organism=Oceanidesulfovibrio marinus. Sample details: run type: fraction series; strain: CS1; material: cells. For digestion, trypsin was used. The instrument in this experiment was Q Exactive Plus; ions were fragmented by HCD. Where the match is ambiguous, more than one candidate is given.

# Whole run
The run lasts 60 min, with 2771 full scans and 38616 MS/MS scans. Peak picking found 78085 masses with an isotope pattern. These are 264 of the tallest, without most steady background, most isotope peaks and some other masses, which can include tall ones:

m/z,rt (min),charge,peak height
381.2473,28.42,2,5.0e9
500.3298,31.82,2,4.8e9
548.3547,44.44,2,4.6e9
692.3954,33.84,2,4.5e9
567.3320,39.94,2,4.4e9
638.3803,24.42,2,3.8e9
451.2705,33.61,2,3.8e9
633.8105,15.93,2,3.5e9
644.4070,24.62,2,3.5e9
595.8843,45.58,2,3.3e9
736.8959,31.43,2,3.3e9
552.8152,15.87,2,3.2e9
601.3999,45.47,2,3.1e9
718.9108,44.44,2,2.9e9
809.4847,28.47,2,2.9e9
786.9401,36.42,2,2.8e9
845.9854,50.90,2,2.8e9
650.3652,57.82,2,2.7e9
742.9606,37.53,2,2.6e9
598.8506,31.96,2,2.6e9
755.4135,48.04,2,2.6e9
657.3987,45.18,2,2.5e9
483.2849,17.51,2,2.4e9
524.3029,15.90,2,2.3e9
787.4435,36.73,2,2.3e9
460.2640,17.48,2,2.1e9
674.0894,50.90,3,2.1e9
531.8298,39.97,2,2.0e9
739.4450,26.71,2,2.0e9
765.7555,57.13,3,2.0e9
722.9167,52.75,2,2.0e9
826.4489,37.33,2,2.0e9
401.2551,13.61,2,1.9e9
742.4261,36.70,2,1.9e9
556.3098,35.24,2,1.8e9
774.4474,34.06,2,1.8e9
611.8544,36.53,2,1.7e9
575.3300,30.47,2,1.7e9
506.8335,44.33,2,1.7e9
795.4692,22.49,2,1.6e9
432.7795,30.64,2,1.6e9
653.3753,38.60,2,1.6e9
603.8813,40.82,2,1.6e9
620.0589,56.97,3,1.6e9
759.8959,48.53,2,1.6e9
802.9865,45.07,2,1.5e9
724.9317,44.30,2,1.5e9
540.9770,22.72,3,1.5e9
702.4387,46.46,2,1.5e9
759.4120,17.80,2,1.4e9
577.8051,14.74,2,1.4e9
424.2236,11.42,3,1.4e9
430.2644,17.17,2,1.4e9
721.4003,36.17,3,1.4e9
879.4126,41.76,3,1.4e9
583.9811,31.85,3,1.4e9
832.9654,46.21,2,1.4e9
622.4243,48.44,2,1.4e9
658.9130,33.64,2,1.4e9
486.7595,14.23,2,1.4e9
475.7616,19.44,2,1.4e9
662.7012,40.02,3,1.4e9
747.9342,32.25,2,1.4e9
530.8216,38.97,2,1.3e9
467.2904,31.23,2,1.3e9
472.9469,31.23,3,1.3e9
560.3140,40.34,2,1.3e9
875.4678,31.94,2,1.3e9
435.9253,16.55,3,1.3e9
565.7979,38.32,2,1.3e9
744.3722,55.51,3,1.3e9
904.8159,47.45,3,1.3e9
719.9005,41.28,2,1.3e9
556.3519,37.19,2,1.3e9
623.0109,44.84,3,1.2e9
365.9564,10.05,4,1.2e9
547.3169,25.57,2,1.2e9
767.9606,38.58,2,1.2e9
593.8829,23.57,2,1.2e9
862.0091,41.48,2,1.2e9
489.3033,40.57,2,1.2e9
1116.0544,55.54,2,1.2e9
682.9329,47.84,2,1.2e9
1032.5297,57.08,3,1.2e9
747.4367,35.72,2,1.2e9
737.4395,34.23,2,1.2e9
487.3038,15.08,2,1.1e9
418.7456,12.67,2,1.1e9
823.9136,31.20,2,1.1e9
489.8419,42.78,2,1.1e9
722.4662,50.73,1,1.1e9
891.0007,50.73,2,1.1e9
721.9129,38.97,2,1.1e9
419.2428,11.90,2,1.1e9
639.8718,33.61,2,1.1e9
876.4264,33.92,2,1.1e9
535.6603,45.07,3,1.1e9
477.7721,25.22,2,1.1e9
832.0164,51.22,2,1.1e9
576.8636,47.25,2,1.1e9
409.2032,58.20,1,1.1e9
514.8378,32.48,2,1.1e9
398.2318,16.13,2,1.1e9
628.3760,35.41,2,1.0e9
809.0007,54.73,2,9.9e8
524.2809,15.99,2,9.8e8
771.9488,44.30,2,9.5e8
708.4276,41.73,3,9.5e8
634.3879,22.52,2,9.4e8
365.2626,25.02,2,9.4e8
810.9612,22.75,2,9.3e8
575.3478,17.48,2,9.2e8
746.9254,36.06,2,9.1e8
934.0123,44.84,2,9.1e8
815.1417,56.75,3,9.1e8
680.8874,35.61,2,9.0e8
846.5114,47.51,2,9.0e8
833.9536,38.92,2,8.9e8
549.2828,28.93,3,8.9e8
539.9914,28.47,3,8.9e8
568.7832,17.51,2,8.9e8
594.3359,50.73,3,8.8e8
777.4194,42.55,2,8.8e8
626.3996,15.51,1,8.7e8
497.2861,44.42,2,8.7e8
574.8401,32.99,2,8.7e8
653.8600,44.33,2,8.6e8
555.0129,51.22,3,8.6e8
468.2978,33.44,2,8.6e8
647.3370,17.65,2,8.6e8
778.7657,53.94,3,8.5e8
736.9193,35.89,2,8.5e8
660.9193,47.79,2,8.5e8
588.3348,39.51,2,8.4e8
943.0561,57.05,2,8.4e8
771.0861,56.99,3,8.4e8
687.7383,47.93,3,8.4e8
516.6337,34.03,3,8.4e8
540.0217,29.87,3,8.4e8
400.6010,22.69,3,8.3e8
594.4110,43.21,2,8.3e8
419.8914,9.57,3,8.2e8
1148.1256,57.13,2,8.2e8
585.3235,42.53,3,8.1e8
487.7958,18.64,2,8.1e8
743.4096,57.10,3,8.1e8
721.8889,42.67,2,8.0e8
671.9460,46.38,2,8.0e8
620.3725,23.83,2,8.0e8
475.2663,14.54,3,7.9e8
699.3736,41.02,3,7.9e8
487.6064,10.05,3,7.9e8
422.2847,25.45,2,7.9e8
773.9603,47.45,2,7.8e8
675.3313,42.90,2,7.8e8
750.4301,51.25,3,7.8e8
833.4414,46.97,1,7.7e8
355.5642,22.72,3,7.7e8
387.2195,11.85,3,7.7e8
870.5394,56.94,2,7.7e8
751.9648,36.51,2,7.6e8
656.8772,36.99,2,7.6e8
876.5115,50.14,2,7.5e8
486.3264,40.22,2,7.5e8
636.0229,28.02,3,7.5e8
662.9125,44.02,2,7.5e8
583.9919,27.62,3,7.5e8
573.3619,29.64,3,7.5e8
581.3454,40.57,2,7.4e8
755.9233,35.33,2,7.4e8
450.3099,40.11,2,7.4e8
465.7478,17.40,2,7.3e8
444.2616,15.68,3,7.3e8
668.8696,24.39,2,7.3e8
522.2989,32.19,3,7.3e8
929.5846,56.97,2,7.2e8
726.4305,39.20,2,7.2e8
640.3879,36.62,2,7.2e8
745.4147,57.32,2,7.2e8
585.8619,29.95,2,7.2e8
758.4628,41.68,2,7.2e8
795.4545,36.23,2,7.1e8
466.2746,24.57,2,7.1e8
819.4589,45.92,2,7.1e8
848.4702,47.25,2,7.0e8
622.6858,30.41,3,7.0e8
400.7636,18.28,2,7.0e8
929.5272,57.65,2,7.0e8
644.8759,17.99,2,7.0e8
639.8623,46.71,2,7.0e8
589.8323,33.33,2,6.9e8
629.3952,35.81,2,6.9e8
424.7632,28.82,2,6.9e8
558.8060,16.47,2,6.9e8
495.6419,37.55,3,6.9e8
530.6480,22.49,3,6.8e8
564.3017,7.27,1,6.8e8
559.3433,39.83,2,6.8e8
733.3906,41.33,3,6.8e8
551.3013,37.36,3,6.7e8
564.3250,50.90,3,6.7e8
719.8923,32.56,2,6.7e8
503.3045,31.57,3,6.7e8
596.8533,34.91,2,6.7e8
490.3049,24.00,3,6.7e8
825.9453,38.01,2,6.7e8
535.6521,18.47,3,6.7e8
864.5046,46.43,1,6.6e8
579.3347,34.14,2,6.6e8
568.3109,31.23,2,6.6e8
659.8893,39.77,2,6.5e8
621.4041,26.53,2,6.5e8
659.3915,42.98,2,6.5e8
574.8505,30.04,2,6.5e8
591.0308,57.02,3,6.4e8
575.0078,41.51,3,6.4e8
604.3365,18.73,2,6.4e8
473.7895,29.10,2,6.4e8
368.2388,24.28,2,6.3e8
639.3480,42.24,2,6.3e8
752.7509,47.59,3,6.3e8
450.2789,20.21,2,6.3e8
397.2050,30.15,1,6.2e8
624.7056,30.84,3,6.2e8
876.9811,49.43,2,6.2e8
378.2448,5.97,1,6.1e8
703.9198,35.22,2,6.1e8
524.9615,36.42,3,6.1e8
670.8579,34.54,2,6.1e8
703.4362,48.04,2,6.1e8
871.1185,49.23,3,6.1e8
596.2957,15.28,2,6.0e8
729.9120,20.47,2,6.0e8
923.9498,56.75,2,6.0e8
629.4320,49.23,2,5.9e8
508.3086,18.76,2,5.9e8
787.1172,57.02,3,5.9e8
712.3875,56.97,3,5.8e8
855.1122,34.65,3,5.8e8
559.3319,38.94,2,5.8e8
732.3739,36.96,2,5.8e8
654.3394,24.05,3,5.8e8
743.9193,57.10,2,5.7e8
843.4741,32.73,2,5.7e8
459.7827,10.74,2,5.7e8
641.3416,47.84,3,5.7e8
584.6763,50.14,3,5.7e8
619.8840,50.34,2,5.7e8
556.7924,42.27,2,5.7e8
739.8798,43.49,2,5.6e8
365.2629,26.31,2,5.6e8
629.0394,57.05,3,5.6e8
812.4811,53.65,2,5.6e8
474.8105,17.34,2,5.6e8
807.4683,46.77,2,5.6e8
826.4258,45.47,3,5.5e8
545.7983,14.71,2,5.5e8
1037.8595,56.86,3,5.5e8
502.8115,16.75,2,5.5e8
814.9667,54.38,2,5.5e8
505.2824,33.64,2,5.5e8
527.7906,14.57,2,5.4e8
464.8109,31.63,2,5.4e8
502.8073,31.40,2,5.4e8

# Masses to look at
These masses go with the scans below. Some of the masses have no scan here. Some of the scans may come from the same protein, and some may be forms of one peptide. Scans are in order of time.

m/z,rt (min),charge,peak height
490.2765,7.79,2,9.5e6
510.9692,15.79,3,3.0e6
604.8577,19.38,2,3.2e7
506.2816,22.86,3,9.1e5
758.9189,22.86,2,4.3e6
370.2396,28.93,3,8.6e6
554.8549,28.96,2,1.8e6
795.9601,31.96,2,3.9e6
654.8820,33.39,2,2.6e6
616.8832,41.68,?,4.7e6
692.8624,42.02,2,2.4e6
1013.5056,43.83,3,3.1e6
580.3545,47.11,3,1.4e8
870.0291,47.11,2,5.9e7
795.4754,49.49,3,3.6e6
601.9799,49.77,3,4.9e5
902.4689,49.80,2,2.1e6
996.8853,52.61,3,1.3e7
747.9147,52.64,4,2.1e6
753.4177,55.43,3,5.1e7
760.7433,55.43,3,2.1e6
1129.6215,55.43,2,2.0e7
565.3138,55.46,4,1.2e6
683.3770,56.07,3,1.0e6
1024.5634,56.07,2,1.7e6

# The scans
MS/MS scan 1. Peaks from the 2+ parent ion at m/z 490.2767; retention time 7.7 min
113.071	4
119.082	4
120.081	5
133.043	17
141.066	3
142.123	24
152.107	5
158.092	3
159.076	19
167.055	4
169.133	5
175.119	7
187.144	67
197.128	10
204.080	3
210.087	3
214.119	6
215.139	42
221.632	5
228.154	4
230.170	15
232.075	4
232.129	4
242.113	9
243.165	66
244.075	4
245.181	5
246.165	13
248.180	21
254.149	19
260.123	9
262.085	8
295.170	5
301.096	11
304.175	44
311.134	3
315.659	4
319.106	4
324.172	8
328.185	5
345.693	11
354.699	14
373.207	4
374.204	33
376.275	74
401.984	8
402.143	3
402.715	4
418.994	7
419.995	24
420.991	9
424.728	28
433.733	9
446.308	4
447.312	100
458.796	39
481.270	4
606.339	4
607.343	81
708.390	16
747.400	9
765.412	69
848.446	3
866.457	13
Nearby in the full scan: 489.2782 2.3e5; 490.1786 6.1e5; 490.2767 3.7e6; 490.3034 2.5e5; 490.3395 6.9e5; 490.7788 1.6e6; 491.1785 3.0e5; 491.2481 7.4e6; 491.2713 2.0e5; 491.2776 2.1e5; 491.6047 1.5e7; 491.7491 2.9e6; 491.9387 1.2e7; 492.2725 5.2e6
Potential peptides:
#1 ITGTC[+57.0215]AK[+229.1629] [very strong]
From: Small ribosomal subunit protein bS18 (rpsR, A0A6P1ZH81)
Fragment assignments:
- 376.275: y1
- 447.312: y2
- 607.343: y3
- 708.390: y4
- 354.699: y4(2+)
- 765.412: y5
- 866.457: y6
- 433.733: y6(2+)
- 215.139: b2
- 373.207: b4
- 345.693: y4-18(2+)
- 747.400: y5-18
- 374.204: y5-18(2+)
- 848.446: y6-18
- 424.728: y6-18(2+)
- 197.128: b2-18
- 254.149: b3-18
- 187.144: a2
- 481.270: precursor-18(2+)
- 141.066: internal TG-18
- 159.076: internal TG
- 204.080: internal C[+57.0215]A-28
- 232.075: internal C[+57.0215]A
- 242.113: internal TGT-18
- 244.075: internal TC[+57.0215]-18
- 260.123: internal TGT
- 262.085: internal TC[+57.0215]
- 301.096: internal GTC[+57.0215]-18
- 319.106: internal GTC[+57.0215]
- 133.043: imm. C(cam)
- 230.170: tag ion

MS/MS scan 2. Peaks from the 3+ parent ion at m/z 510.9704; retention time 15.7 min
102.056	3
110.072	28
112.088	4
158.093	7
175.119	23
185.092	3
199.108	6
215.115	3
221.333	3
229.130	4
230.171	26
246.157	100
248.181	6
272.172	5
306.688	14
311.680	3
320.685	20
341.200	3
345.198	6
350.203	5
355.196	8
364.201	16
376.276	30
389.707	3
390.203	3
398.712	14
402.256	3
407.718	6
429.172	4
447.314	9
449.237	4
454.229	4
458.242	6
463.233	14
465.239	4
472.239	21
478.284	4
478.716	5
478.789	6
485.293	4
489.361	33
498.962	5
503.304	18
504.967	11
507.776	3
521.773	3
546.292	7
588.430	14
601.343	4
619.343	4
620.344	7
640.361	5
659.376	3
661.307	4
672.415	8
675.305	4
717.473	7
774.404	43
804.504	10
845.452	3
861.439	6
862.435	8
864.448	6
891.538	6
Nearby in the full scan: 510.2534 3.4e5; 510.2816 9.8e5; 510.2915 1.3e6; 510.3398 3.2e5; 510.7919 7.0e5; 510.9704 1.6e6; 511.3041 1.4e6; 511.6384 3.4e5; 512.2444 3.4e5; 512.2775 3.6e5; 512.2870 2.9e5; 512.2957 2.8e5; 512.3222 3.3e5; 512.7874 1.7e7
Potential peptides:
#1 [+229.1629]-TATHSSEVLK[+229.1629] [very strong]
From: Small ribosomal subunit protein bS18 (rpsR, A0A6P1ZH81)
Fragment assignments:
- 376.276: y1
- 489.361: y2
- 588.430: y3
- 717.473: y4
- 804.504: y5
- 891.538: y6
- 402.256: b2
- 503.304: b3
- 640.361: b4
- 320.685: b4(2+)
- 364.201: b5(2+)
- 407.718: b6(2+)
- 472.239: b7(2+)
- 521.773: b8(2+)
- 485.293: b3-18
- 311.680: b4-18(2+)
- 355.196: b5-18(2+)
- 398.712: b6-18(2+)
- 463.233: b7-18(2+)
- 504.967: precursor-18(3+)
- 102.056: imm. E
- 110.072: imm. H
- 230.171: tag ion

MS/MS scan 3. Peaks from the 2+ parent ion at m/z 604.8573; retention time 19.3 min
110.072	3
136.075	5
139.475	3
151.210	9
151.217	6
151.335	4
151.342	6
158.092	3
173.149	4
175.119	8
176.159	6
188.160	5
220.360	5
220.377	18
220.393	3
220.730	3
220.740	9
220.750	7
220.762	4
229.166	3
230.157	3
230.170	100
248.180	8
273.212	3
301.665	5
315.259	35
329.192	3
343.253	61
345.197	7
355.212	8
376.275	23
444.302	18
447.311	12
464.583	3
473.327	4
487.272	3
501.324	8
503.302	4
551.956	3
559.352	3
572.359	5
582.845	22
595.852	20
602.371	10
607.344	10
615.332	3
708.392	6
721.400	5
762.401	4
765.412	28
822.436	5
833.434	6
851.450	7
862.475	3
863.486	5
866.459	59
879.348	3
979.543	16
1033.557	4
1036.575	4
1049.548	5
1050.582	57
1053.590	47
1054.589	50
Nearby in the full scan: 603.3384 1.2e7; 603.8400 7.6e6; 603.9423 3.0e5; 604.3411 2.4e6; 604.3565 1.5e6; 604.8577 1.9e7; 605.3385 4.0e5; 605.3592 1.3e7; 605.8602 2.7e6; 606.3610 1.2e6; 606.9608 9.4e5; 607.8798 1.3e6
Relative to scan 1, this peptide measures about 229.16 Da heavier. The peaks in common include scan 1's y1, y2, y3, y4, y5 and y6. Shifted by that mass: that scan's b2 to 444.302, b4 to 602.371.
Potential peptides:
#1 [+229.1629]-ITGTC[+57.0215]AK[+229.1629] [very strong]
From: Small ribosomal subunit protein bS18 (rpsR, A0A6P1ZH81)
Fragment assignments:
- 376.275: y1
- 447.311: y2
- 607.344: y3
- 708.392: y4
- 765.412: y5
- 866.459: y6
- 343.253: b1
- 444.302: b2
- 501.324: b3
- 602.371: b4
- 762.401: b5
- 833.434: b6
- 315.259: a1
- 473.327: a3
- 595.852: precursor-18(2+)
- 230.170: tag ion
Probable co-eluting peptide: [+229.1629]-AADQIAYAR (2+), giving y1 175.119, b3 487.272, b4 615.332, y6 721.400, b8 1033.557

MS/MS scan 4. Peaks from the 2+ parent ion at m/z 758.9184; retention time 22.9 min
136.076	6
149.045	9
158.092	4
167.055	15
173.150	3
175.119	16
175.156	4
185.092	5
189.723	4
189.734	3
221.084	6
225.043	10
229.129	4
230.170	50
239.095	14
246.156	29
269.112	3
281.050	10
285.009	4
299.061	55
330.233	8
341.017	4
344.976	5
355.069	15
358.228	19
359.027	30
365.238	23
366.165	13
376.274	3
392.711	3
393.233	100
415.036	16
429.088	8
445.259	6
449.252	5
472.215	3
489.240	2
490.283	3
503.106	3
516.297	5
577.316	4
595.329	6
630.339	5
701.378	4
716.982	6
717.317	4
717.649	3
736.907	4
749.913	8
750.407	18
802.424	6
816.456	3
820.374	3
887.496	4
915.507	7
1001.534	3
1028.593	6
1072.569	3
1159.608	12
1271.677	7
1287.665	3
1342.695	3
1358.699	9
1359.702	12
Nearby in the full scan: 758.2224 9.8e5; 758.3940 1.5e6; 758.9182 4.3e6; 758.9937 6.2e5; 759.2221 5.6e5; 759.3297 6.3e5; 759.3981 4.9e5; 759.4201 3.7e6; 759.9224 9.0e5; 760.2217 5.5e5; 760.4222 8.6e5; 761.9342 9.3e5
Potential peptides:
#1 [+229.1629]-QSANATLLNEAR [very strong]
From: FUSC family protein (E8L03_10350, A0ABX6NFB6)
Fragment assignments:
- 175.119: y1
- 246.156: y2
- 489.240: y4
- 816.456: y7
- 887.496: y8
- 1001.534: y9
- 1072.569: y10
- 1159.608: y11
- 358.228: b1
- 445.259: b2
- 516.297: b3
- 630.339: b4
- 701.378: b5
- 802.424: b6
- 915.507: b7
- 1028.593: b8
- 1271.677: b10
- 158.092: y1-17
- 229.129: y2-17
- 472.215: y4-17
- 330.233: a1
- 749.913: precursor-18(2+)
- 750.407: precursor-17(2+)
- 230.170: tag ion

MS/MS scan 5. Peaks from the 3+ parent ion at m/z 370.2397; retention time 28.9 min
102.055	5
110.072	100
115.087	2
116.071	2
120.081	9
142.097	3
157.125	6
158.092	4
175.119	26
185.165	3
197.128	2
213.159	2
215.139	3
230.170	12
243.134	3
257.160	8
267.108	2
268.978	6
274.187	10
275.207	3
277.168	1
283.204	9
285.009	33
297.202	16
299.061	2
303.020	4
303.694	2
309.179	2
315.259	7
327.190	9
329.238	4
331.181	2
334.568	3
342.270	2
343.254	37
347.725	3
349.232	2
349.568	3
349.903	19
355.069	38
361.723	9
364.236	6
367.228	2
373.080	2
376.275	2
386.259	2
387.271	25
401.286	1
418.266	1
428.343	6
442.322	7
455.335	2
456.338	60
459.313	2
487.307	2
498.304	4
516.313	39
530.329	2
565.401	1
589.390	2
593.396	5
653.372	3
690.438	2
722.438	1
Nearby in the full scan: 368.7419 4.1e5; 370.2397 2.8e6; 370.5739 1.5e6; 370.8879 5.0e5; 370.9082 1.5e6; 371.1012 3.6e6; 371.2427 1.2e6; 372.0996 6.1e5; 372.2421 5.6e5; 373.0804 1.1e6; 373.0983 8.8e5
Potential peptides:
#1 [+229.1629]-LLHEIVR [very strong]
From: HAMP domain-containing protein (E8L03_18705, A0ABX6NMG9)
Fragment assignments:
- 175.119: y1
- 274.187: y2
- 387.271: y3
- 516.313: y4
- 653.372: y5
- 327.190: y5(2+)
- 343.254: b1
- 456.338: b2
- 593.396: b3
- 297.202: b3(2+)
- 722.438: b4
- 361.723: b4(2+)
- 418.266: b5(2+)
- 158.092: y1-17
- 257.160: y2-17
- 498.304: y4-18
- 315.259: a1
- 428.343: a2
- 565.401: a3
- 364.236: precursor-18(3+)
- 185.165: internal IV-28
- 213.159: internal IV
- 215.139: internal EI-28
- 243.134: internal EI
- 267.108: internal HE
- 102.055: imm. E
- 110.072: imm. H
- 230.170: tag ion

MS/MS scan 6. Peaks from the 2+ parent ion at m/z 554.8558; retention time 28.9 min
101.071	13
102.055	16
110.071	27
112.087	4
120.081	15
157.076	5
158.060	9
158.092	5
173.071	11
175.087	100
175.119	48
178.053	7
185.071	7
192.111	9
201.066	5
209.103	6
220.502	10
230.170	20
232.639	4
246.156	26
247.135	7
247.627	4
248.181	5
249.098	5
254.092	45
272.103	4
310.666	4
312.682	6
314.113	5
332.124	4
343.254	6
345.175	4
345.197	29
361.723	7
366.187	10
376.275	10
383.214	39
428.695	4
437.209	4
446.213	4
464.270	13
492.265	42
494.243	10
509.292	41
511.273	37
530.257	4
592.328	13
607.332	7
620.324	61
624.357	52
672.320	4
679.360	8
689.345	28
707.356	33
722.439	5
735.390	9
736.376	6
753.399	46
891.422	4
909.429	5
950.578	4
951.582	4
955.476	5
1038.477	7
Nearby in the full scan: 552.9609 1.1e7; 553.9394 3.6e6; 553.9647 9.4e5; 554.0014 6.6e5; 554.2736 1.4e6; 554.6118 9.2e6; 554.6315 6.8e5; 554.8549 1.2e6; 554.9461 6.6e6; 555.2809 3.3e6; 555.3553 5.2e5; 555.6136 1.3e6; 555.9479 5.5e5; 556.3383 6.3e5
Same neutral mass as scan 5, in a different charge state and at about the same time. Shared peaks include that scan's b1, b4, b4(2+) and y1.
Potential peptides:
#1 [+229.1629]-LLHEIVR [strong]
From: HAMP domain-containing protein (E8L03_18705, A0ABX6NMG9)
Fragment assignments:
- 175.119: y1
- 343.254: b1
- 722.439: b4
- 361.723: b4(2+)
- 158.092: y1-17
- 102.055: imm. E
- 110.071: imm. H
- 112.087: imm. R-17
- 230.170: tag ion

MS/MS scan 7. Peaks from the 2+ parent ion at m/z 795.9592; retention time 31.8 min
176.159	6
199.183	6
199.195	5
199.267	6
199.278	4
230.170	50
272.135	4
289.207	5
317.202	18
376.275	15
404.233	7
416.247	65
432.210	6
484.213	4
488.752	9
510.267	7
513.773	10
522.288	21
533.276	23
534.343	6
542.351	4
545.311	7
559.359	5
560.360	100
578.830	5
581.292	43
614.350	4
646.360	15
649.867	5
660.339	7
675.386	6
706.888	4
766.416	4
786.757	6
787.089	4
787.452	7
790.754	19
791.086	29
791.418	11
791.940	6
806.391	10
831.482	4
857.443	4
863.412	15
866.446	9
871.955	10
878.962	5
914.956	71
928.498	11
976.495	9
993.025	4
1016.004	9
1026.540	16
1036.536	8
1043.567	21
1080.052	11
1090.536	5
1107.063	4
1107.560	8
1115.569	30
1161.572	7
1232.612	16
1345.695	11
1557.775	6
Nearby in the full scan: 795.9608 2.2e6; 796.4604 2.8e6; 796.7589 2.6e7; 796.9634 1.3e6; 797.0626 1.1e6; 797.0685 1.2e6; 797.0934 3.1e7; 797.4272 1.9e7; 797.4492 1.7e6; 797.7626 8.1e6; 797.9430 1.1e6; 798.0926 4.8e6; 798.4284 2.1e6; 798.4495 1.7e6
Potential peptides:
#1 [+229.1629]-SIDDVNAISAK[+229.1629] [strong]
From: HAMP domain-containing protein (E8L03_18705, A0ABX6NMG9)
Fragment assignments:
- 376.275: y1
- 534.343: y3
- 317.202: b1
- 545.311: b3
- 660.339: b4
- 289.207: a1
- 230.170: tag ion

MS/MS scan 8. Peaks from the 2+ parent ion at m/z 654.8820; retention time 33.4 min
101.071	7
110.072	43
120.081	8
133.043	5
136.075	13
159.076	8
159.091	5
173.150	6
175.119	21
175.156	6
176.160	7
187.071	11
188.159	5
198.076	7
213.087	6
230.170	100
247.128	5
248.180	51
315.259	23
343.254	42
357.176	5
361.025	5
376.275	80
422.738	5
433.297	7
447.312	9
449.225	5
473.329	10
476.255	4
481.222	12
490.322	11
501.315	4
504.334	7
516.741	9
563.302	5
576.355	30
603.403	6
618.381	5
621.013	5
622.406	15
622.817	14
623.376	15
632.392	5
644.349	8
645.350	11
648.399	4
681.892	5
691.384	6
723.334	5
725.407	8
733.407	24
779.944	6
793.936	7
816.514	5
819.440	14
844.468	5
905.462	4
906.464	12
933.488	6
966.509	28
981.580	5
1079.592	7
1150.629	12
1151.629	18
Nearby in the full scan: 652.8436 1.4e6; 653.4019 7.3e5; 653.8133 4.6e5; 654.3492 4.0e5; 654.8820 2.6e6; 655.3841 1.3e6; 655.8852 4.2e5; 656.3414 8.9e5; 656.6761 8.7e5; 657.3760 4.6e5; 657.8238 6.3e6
Potential peptides:
#1 [+229.1629]-IFGAN[+0.9840]AEK[+229.1629] [very strong]
From: Purine nucleoside phosphorylase (E8L03_03545, A0ABX6NBT3)
Fragment assignments:
- 376.275: y1
- 576.355: y3
- 691.384: y4
- 819.440: y6
- 966.509: y7
- 343.254: b1
- 490.322: b2
- 618.381: b4
- 733.407: b5
- 933.488: b7
- 315.259: a1
- 120.081: imm. F
- 230.170: tag ion

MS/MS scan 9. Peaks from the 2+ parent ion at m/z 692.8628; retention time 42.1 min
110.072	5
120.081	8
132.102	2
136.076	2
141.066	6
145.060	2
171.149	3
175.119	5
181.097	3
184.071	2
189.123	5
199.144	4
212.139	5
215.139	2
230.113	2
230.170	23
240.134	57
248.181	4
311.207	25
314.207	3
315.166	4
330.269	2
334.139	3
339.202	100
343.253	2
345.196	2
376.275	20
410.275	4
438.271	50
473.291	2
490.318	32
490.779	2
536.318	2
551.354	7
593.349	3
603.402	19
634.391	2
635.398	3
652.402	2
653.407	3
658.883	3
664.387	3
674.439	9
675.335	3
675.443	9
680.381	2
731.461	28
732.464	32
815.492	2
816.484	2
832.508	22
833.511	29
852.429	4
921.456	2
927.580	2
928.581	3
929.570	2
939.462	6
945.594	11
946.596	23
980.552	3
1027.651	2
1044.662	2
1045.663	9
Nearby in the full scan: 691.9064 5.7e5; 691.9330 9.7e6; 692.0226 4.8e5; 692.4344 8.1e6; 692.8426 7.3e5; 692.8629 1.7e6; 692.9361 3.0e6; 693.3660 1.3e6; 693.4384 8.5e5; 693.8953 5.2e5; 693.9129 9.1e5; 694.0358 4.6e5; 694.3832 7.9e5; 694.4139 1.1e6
Potential peptides:
#1 [+229.1629]-YSISGDSLGSGL [strong]
From: Uncharacterized protein (E8L03_05845, A0ABX6ND04)
Fragment assignments:
- 132.102: y1
- 189.123: y2
- 593.349: b3
- 680.381: b4
- 852.429: b6
- 939.462: b7
- 315.166: y4-18
- 921.456: b7-18
- 136.076: imm. Y
- 230.170: tag ion

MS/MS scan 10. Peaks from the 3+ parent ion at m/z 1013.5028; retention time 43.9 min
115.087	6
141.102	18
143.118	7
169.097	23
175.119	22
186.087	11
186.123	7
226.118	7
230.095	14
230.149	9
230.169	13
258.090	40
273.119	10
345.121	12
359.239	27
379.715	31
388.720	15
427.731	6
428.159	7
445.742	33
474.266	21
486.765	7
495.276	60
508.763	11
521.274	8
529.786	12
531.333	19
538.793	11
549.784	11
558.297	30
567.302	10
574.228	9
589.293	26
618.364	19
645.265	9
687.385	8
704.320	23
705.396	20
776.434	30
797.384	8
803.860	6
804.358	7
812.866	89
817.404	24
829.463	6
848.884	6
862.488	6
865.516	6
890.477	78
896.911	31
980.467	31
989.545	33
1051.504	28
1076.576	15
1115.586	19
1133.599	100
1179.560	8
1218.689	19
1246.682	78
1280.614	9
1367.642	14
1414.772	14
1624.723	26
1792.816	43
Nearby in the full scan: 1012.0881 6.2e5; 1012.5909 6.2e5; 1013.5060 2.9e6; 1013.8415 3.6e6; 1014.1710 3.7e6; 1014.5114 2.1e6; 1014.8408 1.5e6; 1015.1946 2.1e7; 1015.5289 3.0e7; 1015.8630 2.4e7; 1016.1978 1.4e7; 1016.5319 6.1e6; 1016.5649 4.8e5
Potential peptides:
#1 [+229.1629]-TSLSSANVSGIPAPC[+57.0215]STQAYLDDDALR [very strong]
From: Transketolase (DQK91_07705, A0A6P1ZH18)
Fragment assignments:
- 175.119: y1
- 359.239: y3
- 474.266: y4
- 589.293: y5
- 704.320: y6
- 817.404: y7
- 980.467: y8
- 1051.504: y9
- 1179.560: y10
- 1280.614: y11
- 1367.642: y12
- 1624.723: y14
- 812.866: y14(2+)
- 1792.816: y16
- 896.911: y16(2+)
- 531.333: b3
- 618.364: b4
- 705.396: b5
- 776.434: b6
- 890.477: b7
- 989.545: b8
- 1076.576: b9
- 1133.599: b10
- 1246.682: b11
- 1414.772: b13
- 803.860: y14-18(2+)
- 804.358: y14-17(2+)
- 687.385: b5-18
- 1115.586: b10-18
- 862.488: a7
- 1218.689: a11
- 141.102: internal PA-28
- 169.097: internal PA
- 186.087: internal AN
- 230.095: internal PC[+57.0215]-28
- 258.090: internal PC[+57.0215]
- 273.119: internal SAN
- 345.121: internal PC[+57.0215]S
- 574.228: internal PC[+57.0215]STQ
- 645.265: internal PC[+57.0215]STQA
- 230.169: tag ion

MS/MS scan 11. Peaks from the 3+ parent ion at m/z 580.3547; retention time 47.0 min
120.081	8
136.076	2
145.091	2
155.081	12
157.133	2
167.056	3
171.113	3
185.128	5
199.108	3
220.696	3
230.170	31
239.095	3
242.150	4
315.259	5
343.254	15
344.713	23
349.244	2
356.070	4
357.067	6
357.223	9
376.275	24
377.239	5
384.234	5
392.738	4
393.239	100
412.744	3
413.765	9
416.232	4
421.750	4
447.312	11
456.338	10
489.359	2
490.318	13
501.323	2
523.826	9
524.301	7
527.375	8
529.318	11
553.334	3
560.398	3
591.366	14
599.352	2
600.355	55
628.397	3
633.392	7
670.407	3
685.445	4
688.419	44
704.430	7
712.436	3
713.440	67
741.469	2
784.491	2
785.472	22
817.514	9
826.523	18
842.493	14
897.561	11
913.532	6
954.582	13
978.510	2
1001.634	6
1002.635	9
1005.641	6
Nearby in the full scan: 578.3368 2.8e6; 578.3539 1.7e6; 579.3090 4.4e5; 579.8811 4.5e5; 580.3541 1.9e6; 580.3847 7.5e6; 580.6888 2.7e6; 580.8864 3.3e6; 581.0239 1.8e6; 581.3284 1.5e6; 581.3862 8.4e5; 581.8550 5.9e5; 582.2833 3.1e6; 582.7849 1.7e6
Potential peptides:
#1 [+229.1629]-DALAILAGPPTNK[+229.1629] [very strong]
From: DUF6651 domain-containing protein (E8L03_00410, A0ABX6NA59)
Fragment assignments:
- 376.275: y1
- 490.318: y2
- 591.366: y3
- 688.419: y4
- 344.713: y4(2+)
- 785.472: y5
- 393.239: y5(2+)
- 842.493: y6
- 421.750: y6(2+)
- 913.532: y7
- 416.232: b2
- 529.318: b3
- 600.355: b4
- 713.440: b5
- 826.523: b6
- 897.561: b7
- 954.582: b8
- 670.407: y4-18
- 384.234: y5-18(2+)
- 412.744: y6-18(2+)
- 501.323: a3
- 685.445: a5
- 155.081: internal GP
- 157.133: internal AL-28
- 171.113: internal PT-28
- 185.128: internal AL
- 199.108: internal PT
- 242.150: internal LAG
- 230.170: tag ion

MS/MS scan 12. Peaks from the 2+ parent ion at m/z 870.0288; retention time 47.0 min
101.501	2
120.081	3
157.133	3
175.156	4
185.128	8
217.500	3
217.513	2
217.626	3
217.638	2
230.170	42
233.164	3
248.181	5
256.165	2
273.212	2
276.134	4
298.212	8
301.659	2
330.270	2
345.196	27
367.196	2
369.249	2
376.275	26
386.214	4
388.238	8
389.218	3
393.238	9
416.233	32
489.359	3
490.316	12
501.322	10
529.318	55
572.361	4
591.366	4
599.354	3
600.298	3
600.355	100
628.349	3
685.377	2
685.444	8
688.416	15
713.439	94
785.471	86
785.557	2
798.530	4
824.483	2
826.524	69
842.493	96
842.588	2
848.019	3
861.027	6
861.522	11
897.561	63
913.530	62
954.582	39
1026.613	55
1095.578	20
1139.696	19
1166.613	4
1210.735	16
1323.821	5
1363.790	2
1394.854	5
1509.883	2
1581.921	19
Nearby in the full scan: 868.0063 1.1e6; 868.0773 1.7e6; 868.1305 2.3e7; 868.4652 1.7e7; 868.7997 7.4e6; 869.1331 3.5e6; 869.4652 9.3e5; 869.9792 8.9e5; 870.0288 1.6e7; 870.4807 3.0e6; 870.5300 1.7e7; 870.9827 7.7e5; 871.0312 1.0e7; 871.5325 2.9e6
Same neutral mass as scan 11, in a different charge state and at about the same time. Recurring here: that scan's b8, y1, y2, y3, y4, y5, y6 and y7.
Potential peptides:
#1 [+229.1629]-DALAILAGPPTNK[+229.1629] [very strong]
From: DUF6651 domain-containing protein (E8L03_00410, A0ABX6NA59)
Fragment assignments:
- 376.275: y1
- 490.316: y2
- 591.366: y3
- 688.416: y4
- 785.471: y5
- 842.493: y6
- 913.530: y7
- 1026.613: y8
- 1139.696: y9
- 1210.735: y10
- 1323.821: y11
- 1394.854: y12
- 345.196: b1
- 416.233: b2
- 529.318: b3
- 600.355: b4
- 713.439: b5
- 826.524: b6
- 897.561: b7
- 954.582: b8
- 824.483: y6-18
- 388.238: a2
- 501.322: a3
- 572.361: a4
- 685.444: a5
- 798.530: a6
- 861.027: precursor-18(2+)
- 157.133: internal AL-28
- 185.128: internal AL
- 256.165: internal ALA
- 298.212: internal LAI
- 369.249: internal ALAI
- 230.170: tag ion
- 861.522: precursor-18(2+) iso1

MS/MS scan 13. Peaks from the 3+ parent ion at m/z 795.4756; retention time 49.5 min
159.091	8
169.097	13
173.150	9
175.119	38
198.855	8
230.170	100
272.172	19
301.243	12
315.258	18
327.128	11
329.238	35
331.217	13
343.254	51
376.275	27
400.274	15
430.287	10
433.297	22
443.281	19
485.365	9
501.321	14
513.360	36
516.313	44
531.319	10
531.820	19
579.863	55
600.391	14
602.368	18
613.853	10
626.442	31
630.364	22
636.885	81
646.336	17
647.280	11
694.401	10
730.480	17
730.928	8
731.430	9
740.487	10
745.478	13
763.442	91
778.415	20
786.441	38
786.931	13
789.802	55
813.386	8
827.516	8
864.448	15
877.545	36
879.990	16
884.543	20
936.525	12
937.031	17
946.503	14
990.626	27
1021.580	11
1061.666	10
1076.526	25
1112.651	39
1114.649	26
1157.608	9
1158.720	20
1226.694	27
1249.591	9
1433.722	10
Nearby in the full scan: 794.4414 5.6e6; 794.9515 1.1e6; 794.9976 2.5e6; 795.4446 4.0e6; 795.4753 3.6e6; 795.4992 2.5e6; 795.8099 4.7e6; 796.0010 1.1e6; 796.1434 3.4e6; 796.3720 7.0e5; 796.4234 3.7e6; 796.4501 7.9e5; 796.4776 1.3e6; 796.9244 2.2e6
Potential peptides:
#1 [+229.1629]-IGIIGGSGLDNPAIFTK[+229.1629]PR [very strong]
From: Purine nucleoside phosphorylase (E8L03_03545, A0ABX6NBT3)
Fragment assignments:
- 175.119: y1
- 272.172: y2
- 730.480: y4
- 877.545: y5
- 990.626: y6
- 1061.666: y7
- 1158.720: y8
- 579.863: y8(2+)
- 636.885: y9(2+)
- 694.401: y10(2+)
- 879.990: y15(2+)
- 936.525: y16(2+)
- 1021.580: y18(2+)
- 343.254: b1
- 400.274: b2
- 513.360: b3
- 626.442: b4
- 740.487: b6
- 827.516: b7
- 884.543: b8
- 1112.651: b10
- 1226.694: b11
- 315.258: a1
- 485.365: a3
- 789.802: precursor-17(3+)
- 169.097: internal PA
- 327.128: internal DNP
- 230.170: tag ion
- 937.031: y16(2+) iso1

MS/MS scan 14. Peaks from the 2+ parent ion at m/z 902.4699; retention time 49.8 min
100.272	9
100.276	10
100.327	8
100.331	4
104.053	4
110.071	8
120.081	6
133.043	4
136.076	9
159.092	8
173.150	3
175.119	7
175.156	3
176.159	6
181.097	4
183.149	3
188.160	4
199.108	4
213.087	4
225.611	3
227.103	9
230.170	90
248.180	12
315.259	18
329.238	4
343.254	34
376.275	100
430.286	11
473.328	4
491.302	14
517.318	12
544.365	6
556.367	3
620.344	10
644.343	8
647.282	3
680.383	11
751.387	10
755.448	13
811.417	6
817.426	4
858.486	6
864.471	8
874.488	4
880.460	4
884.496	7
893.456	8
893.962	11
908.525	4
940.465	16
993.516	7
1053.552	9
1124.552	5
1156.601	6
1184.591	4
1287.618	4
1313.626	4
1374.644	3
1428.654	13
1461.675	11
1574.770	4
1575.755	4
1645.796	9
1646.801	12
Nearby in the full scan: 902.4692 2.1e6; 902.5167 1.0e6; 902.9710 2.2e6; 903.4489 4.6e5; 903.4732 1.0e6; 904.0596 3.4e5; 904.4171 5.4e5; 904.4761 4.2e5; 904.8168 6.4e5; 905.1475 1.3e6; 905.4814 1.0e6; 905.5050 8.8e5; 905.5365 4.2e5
Potential peptides:
#1 [+229.1629]-ISSYMELMEDK[+229.1629] [very strong]
From: HAMP domain-containing protein (E8L03_18705, A0ABX6NMG9)
Fragment assignments:
- 376.275: y1
- 491.302: y2
- 620.344: y3
- 751.387: y4
- 864.471: y5
- 993.516: y6
- 1124.552: y7
- 1287.618: y8
- 1374.644: y9
- 1461.675: y10
- 343.254: b1
- 430.286: b2
- 517.318: b3
- 680.383: b4
- 811.417: b5
- 940.465: b6
- 1053.552: b7
- 1184.591: b8
- 1313.626: b9
- 1428.654: b10
- 315.259: a1
- 893.456: precursor-18(2+)
- 893.962: precursor-17(2+)
- 104.053: imm. M
- 136.076: imm. Y
- 230.170: tag ion

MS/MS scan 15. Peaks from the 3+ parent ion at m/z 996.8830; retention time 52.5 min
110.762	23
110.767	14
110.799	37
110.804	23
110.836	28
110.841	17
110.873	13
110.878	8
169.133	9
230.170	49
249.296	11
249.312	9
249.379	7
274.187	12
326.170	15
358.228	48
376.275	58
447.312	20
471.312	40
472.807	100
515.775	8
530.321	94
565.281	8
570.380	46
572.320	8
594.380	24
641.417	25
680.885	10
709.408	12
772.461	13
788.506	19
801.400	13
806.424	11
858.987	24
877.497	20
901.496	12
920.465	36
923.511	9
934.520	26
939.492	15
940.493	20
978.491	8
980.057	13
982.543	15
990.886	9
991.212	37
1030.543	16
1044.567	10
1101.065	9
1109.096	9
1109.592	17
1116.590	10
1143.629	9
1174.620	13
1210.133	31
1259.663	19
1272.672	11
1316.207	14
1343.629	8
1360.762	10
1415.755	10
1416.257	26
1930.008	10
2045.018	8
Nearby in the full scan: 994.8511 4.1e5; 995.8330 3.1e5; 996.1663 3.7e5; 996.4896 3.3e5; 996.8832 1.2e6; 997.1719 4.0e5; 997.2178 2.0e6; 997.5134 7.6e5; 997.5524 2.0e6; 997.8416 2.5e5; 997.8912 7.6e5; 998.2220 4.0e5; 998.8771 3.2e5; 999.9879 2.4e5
Potential peptides:
#1 [+229.1629]-QLVAMEELEGSLVSVDDRPTTIK[+229.1629] [very strong]
From: D-glycero-beta-D-manno-heptose-7-phosphate kinase (rfaE1, A0ABX6NK64)
Fragment assignments:
- 376.275: y1
- 788.506: y5
- 472.807: y6(2+)
- 530.321: y7(2+)
- 1360.762: y10
- 680.885: y10(2+)
- 858.987: y14(2+)
- 923.511: y15(2+)
- 980.057: y16(2+)
- 1044.567: y17(2+)
- 1109.096: y18(2+)
- 1174.620: y19(2+)
- 1210.133: y20(2+)
- 1259.663: y21(2+)
- 1316.207: y22(2+)
- 358.228: b1
- 471.312: b2
- 570.380: b3
- 641.417: b4
- 772.461: b5
- 901.496: b6
- 1030.543: b7
- 1143.629: b8
- 1272.672: b9
- 1930.008: b16
- 2045.018: b17
- 1101.065: b18(2+)
- 990.886: precursor-18(3+)
- 991.212: precursor-17(3+)
- 230.170: tag ion
- 1109.592: y18(2+) iso1

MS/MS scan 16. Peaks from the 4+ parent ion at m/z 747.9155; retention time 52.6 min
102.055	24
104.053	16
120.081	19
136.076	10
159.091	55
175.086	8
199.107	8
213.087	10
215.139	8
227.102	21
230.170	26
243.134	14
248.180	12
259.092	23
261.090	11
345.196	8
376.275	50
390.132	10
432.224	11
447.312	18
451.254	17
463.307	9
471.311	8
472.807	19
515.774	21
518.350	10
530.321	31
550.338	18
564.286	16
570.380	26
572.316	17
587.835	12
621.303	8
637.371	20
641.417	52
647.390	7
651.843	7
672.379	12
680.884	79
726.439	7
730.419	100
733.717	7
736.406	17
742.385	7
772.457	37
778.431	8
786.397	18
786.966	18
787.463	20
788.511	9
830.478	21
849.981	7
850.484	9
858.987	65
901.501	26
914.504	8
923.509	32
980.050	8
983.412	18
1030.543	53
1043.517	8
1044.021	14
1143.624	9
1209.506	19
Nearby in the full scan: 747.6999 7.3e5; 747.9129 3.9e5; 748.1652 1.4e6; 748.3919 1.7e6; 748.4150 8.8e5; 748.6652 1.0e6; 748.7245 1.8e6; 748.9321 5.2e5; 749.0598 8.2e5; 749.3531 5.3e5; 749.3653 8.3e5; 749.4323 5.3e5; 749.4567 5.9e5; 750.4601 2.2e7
Same neutral mass as scan 15, at another charge and at about the same time. The peaks in common include that scan's y1, y5, y6(2+), y7(2+), y10(2+), y14(2+), y15(2+) and y16(2+).
Potential peptides:
#1 [+229.1629]-QLVAMEELEGSLVSVDDRPTTIK[+229.1629] [very strong]
From: D-glycero-beta-D-manno-heptose-7-phosphate kinase (rfaE1, A0ABX6NK64)
Fragment assignments:
- 376.275: y1
- 788.511: y5
- 472.807: y6(2+)
- 530.321: y7(2+)
- 587.835: y8(2+)
- 637.371: y9(2+)
- 680.884: y10(2+)
- 730.419: y11(2+)
- 786.966: y12(2+)
- 830.478: y13(2+)
- 858.987: y14(2+)
- 923.509: y15(2+)
- 980.050: y16(2+)
- 471.311: b2
- 570.380: b3
- 641.417: b4
- 772.457: b5
- 901.501: b6
- 1030.543: b7
- 1143.624: b8
- 849.981: y14-18(2+)
- 914.504: y15-18(2+)
- 199.107: internal PT
- 215.139: internal TI
- 243.134: internal EL
- 259.092: internal EE
- 261.090: internal ME
- 390.132: internal MEE
- 102.055: imm. E
- 104.053: imm. M
- 230.170: tag ion
- 787.463: y12(2+) iso1
- 850.484: y14-18(2+) iso1

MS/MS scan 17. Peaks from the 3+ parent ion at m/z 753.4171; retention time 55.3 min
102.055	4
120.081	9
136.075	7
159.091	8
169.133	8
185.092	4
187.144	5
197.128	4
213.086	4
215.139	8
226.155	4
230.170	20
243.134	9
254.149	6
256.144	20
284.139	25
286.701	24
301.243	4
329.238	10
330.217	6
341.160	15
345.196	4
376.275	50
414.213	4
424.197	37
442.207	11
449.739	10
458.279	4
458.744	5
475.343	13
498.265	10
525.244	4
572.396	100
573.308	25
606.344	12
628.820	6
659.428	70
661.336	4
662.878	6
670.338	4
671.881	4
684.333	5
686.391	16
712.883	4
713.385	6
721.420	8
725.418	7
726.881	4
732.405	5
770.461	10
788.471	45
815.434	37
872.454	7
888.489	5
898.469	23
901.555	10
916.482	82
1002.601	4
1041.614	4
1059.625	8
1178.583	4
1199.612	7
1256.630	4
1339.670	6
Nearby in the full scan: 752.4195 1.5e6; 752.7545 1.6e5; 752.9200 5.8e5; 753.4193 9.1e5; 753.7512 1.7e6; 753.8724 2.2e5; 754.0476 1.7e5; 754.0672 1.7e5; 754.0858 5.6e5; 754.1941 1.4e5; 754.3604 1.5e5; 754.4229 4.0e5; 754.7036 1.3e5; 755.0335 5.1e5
Potential peptides:
#1 [+229.1629]-DLDIETPWGTLESPVK[+229.1629] [very strong]
From: Purine nucleoside phosphorylase (E8L03_03545, A0ABX6NBT3)
Fragment assignments:
- 376.275: y1
- 475.343: y2
- 572.396: y3
- 286.701: y3(2+)
- 659.428: y4
- 330.217: y4(2+)
- 788.471: y5
- 901.555: y6
- 1002.601: y7
- 1059.625: y8
- 671.881: y10(2+)
- 345.196: b1
- 458.279: b2
- 573.308: b3
- 686.391: b4
- 815.434: b5
- 916.482: b6
- 1199.612: b8
- 1256.630: b9
- 770.461: y5-18
- 1041.614: y8-18
- 662.878: y10-18(2+)
- 898.469: b6-18
- 1339.670: b10-18
- 888.489: a6
- 169.133: internal PV-28
- 185.092: internal SP
- 187.144: internal TL-28
- 197.128: internal PV
- 215.139: internal TL
- 243.134: internal IE
- 256.144: internal PW-28
- 284.139: internal PW
- 341.160: internal PWG
- 442.207: internal TPWG
- 684.333: internal PWGTLE
- 102.055: imm. E
- 159.091: imm. W
- 230.170: tag ion

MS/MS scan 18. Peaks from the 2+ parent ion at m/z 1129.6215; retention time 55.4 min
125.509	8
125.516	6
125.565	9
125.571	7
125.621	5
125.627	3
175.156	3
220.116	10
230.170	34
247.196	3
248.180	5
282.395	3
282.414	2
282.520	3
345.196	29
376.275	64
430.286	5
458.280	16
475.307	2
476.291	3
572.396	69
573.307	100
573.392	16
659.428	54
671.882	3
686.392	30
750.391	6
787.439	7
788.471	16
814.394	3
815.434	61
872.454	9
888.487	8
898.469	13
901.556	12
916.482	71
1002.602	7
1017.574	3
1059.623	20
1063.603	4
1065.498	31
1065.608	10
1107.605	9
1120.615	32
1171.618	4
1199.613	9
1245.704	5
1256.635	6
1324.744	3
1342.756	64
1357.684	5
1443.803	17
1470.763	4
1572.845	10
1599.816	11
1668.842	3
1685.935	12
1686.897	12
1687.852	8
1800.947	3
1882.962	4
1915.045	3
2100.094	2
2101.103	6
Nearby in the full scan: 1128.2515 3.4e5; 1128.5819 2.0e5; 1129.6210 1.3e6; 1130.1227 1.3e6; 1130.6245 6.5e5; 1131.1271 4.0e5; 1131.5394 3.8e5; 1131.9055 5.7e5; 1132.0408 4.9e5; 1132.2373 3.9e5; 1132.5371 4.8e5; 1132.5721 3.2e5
Same neutral mass as scan 17, at another charge and at about the same time. The peaks in common include scan 17's y1, y3, y4, y5, y6, y7, y8 and y10(2+).
Potential peptides:
#1 [+229.1629]-DLDIETPWGTLESPVK[+229.1629] [very strong]
From: Purine nucleoside phosphorylase (E8L03_03545, A0ABX6NBT3)
Fragment assignments:
- 376.275: y1
- 572.396: y3
- 659.428: y4
- 788.471: y5
- 901.556: y6
- 1002.602: y7
- 1059.623: y8
- 1245.704: y9
- 1342.756: y10
- 671.882: y10(2+)
- 1443.803: y11
- 1572.845: y12
- 1685.935: y13
- 1800.947: y14
- 345.196: b1
- 458.280: b2
- 573.307: b3
- 686.392: b4
- 815.434: b5
- 916.482: b6
- 1199.613: b8
- 1256.635: b9
- 1357.684: b10
- 1470.763: b11
- 1599.816: b12
- 1882.962: b15
- 1324.744: y10-18
- 898.469: b6-18
- 1668.842: b13-18
- 430.286: a2
- 787.439: a5
- 888.487: a6
- 1171.618: a8
- 1120.615: precursor-18(2+)
- 230.170: tag ion

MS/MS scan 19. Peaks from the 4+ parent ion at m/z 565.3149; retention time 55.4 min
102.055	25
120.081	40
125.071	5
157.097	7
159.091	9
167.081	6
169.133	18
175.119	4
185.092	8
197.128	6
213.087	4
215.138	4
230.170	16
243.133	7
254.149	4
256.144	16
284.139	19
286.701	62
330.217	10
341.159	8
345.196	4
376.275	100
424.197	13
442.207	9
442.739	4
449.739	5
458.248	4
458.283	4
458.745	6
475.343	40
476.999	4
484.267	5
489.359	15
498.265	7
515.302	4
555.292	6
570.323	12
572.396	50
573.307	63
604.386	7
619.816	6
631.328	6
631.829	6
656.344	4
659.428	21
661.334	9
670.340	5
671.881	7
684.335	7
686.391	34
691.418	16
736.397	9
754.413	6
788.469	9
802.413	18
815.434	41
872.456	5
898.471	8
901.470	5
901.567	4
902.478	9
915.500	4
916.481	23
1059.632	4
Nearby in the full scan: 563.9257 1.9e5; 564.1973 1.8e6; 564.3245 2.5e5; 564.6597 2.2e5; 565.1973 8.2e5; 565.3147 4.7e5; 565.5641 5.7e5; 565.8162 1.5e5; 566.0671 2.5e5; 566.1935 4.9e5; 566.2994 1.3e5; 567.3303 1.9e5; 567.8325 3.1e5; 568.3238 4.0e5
Same neutral mass as scan 17, at another charge and at about the same time. Recurring here: that scan's y2, y3, y3(2+), y4, y4(2+), y5, y8 and y10(2+).
Potential peptides:
#1 [+229.1629]-DLDIETPWGTLESPVK[+229.1629] [very strong]
From: Purine nucleoside phosphorylase (E8L03_03545, A0ABX6NBT3)
Fragment assignments:
- 376.275: y1
- 475.343: y2
- 572.396: y3
- 286.701: y3(2+)
- 659.428: y4
- 330.217: y4(2+)
- 788.469: y5
- 1059.632: y8
- 671.881: y10(2+)
- 345.196: b1
- 458.283: b2
- 573.307: b3
- 686.391: b4
- 815.434: b5
- 916.481: b6
- 555.292: b3-18
- 898.471: b6-18
- 157.097: internal SP-28
- 167.081: internal SP-18
- 169.133: internal PV-28
- 185.092: internal SP
- 197.128: internal PV
- 215.138: internal TL
- 243.133: internal IE
- 256.144: internal PW-28
- 284.139: internal PW
- 341.159: internal PWG
- 442.207: internal TPWG
- 684.335: internal PWGTLE
- 102.055: imm. E
- 159.091: imm. W
- 230.170: tag ion

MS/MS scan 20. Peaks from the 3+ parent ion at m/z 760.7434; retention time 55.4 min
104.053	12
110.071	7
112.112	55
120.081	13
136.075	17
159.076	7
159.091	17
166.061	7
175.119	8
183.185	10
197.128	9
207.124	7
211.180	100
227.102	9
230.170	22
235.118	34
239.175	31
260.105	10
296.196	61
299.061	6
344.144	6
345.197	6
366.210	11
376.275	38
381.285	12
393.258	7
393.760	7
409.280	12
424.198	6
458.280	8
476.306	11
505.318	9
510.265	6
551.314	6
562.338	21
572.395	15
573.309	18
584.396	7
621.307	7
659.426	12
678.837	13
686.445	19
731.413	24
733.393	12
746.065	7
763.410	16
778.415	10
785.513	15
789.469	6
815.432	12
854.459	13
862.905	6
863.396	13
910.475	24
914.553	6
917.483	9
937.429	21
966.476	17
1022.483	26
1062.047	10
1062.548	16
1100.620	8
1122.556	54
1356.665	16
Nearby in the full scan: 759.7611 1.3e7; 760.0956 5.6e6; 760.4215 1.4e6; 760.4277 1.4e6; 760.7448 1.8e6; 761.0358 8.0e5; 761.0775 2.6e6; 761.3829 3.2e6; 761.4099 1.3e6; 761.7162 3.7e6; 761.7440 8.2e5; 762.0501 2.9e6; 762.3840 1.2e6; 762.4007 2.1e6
Potential peptides:
#1 [+229.1629]-DLDIETPWGTLESPVK[+229.1629] and a sodium ion in place of a proton (+21.982 Da), position not fixed by the fragments [weak]
From: Purine nucleoside phosphorylase (E8L03_03545, A0ABX6NBT3), if the peptide is right
Fragment assignments:
- 376.275: y1
- 572.395: y3
- 659.426: y4
- 733.393: y11(2+)
- 854.459: y13(2+)
- 345.197: b1
- 458.280: b2
- 573.309: b3
- 815.432: b5
- 159.091: imm. W
- 230.170: tag ion

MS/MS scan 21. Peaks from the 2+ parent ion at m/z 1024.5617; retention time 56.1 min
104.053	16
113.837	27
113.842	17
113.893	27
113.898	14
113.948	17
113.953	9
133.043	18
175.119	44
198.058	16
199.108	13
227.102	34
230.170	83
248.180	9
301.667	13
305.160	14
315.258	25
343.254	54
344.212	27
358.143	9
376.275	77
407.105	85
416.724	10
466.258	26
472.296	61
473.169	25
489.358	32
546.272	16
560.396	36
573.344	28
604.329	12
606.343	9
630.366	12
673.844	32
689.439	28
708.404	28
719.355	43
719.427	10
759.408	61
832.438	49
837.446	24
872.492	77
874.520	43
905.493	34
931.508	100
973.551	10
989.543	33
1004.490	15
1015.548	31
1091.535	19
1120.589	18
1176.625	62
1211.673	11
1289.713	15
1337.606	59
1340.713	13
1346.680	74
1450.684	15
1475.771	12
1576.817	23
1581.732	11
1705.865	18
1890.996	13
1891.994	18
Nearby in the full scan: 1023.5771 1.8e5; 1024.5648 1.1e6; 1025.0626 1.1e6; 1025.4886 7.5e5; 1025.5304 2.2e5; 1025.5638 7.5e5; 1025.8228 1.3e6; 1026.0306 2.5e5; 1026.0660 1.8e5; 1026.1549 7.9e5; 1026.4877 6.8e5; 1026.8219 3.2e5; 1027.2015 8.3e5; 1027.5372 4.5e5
Potential peptides:
#1 [+229.1629]-LETGELPLEESVSLFR [very strong]
From: Exodeoxyribonuclease 7 small subunit (xseB, A0A6P1ZF82)
Fragment assignments:
- 175.119: y1
- 708.404: y6
- 837.446: y7
- 1176.625: y10
- 1289.713: y11
- 1475.771: y13
- 1576.817: y14
- 1705.865: y15
- 343.254: b1
- 472.296: b2
- 573.344: b3
- 630.366: b4
- 759.408: b5
- 872.492: b6
- 1211.673: b9
- 1340.713: b10
- 305.160: y2-17
- 315.258: a1
- 1015.548: precursor-18(2+)
- 230.170: tag ion
Probable co-eluting peptide: [+229.1629]-NPYDLVC[+57.0215]MDIMMPEM[+15.9949]DGQEALK[+229.1629] (3+), giving y1 376.275, y2 489.358, y3 560.396, b3 604.329, y4 689.439, b4 719.355, b5 832.438, y6 874.520, b6 931.508, y7 989.543, b7 1091.535, b9 1337.606, b10 1450.684, b11 1581.732

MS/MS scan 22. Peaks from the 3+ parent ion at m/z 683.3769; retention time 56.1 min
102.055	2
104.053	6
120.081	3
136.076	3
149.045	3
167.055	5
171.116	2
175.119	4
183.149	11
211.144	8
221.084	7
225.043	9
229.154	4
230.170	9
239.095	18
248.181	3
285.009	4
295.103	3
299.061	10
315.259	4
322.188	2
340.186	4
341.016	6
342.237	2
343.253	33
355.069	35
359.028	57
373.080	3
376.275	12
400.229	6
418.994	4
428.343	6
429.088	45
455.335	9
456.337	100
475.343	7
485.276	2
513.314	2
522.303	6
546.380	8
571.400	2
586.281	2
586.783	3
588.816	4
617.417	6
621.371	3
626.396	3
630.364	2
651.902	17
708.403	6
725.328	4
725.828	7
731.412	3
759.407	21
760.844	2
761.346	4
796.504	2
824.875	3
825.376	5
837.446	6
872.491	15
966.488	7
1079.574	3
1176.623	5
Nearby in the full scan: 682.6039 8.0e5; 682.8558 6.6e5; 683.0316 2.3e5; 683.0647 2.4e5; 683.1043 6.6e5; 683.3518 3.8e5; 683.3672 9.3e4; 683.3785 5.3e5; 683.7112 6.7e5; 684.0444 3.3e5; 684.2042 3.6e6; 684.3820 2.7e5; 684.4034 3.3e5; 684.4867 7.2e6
Same neutral mass as scan 21, in a different charge state and at about the same time. The peaks in common include scan 21's b1, b4, b5, b6, y1, y6, y7 and y10.
Potential peptides:
#1 [+229.1629]-LETGELPLEESVSLFR [very strong]
From: Exodeoxyribonuclease 7 small subunit (xseB, A0A6P1ZF82)
Fragment assignments:
- 175.119: y1
- 322.188: y2
- 522.303: y4
- 621.371: y5
- 708.403: y6
- 837.446: y7
- 966.488: y8
- 1079.574: y9
- 1176.623: y10
- 588.816: y10(2+)
- 343.253: b1
- 630.364: b4
- 759.407: b5
- 872.491: b6
- 315.259: a1
- 731.412: a5
- 340.186: internal ELP
- 102.055: imm. E
- 120.081: imm. F
- 230.170: tag ion

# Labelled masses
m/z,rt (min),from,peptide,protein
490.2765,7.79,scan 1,ITGTC[+57.0215]AK[+229.1629],rpsR
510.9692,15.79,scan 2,[+229.1629]-TATHSSEVLK[+229.1629],rpsR
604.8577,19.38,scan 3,[+229.1629]-ITGTC[+57.0215]AK[+229.1629],rpsR
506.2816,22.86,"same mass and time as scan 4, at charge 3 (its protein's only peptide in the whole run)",[+229.1629]-QSANATLLNEAR,FUSC family protein (A0ABX6NFB6) (rests on one peptide)
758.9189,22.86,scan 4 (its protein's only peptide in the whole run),[+229.1629]-QSANATLLNEAR,FUSC family protein (A0ABX6NFB6) (rests on one peptide)
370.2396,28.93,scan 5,[+229.1629]-LLHEIVR,HAMP domain-containing protein (A0ABX6NMG9)
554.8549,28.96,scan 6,[+229.1629]-LLHEIVR,HAMP domain-containing protein (A0ABX6NMG9)
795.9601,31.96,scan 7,[+229.1629]-SIDDVNAISAK[+229.1629],HAMP domain-containing protein (A0ABX6NMG9)
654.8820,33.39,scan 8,[+229.1629]-IFGAN[+0.9840]AEK[+229.1629],Purine nucleoside phosphorylase (A0ABX6NBT3)
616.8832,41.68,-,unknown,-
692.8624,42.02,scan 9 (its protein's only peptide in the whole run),[+229.1629]-YSISGDSLGSGL,Uncharacterized protein (A0ABX6ND04) (rests on one peptide)
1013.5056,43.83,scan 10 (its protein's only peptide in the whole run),[+229.1629]-TSLSSANVSGIPAPC[+57.0215]STQAYLDDDALR,Transketolase (A0A6P1ZH18) (rests on one peptide)
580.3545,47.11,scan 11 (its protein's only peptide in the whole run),[+229.1629]-DALAILAGPPTNK[+229.1629],DUF6651 domain-containing protein (A0ABX6NA59) (rests on one peptide)
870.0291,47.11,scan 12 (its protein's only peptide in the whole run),[+229.1629]-DALAILAGPPTNK[+229.1629],DUF6651 domain-containing protein (A0ABX6NA59) (rests on one peptide)
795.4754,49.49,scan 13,[+229.1629]-IGIIGGSGLDNPAIFTK[+229.1629]PR,Purine nucleoside phosphorylase (A0ABX6NBT3)
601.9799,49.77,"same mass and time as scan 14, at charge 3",[+229.1629]-ISSYMELMEDK[+229.1629],HAMP domain-containing protein (A0ABX6NMG9)
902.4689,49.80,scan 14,[+229.1629]-ISSYMELMEDK[+229.1629],HAMP domain-containing protein (A0ABX6NMG9)
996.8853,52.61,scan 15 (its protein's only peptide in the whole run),[+229.1629]-QLVAMEELEGSLVSVDDRPTTIK[+229.1629],rfaE1 (rests on one peptide)
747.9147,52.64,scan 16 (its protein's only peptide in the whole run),[+229.1629]-QLVAMEELEGSLVSVDDRPTTIK[+229.1629],rfaE1 (rests on one peptide)
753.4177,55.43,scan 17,[+229.1629]-DLDIETPWGTLESPVK[+229.1629],Purine nucleoside phosphorylase (A0ABX6NBT3)
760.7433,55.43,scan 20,[+229.1629]-DLDIETPWGTLESPVK[+229.1629] with a sodium ion in place of a proton (+21.982 Da) (unlocalised) (only a guess),"Purine nucleoside phosphorylase (A0ABX6NBT3), if the peptide is right"
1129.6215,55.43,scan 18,[+229.1629]-DLDIETPWGTLESPVK[+229.1629],Purine nucleoside phosphorylase (A0ABX6NBT3)
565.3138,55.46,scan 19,[+229.1629]-DLDIETPWGTLESPVK[+229.1629],Purine nucleoside phosphorylase (A0ABX6NBT3)
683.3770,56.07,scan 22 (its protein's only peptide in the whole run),[+229.1629]-LETGELPLEESVSLFR,xseB (rests on one peptide)
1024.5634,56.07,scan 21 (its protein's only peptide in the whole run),[+229.1629]-LETGELPLEESVSLFR,xseB (rests on one peptide)

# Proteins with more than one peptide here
- Scans 1, 2 and 3: 2 peptides of Small ribosomal subunit protein bS18 (rpsR, A0A6P1ZH81). These scans cover residues 47-53 and 74-83 of its 87 residues.
- Scans 5, 6, 7 and 14: 3 peptides of HAMP domain-containing protein (E8L03_18705, A0ABX6NMG9). These scans cover residues 68-78, 652-658 and 687-697 of its 732 residues.
- Scans 8, 13, 17, 18 and 19: 3 peptides of Purine nucleoside phosphorylase (E8L03_03545, A0ABX6NBT3). These scans cover residues 4-38 and 229-236 of its 248 residues. Scan 20 may belong here too.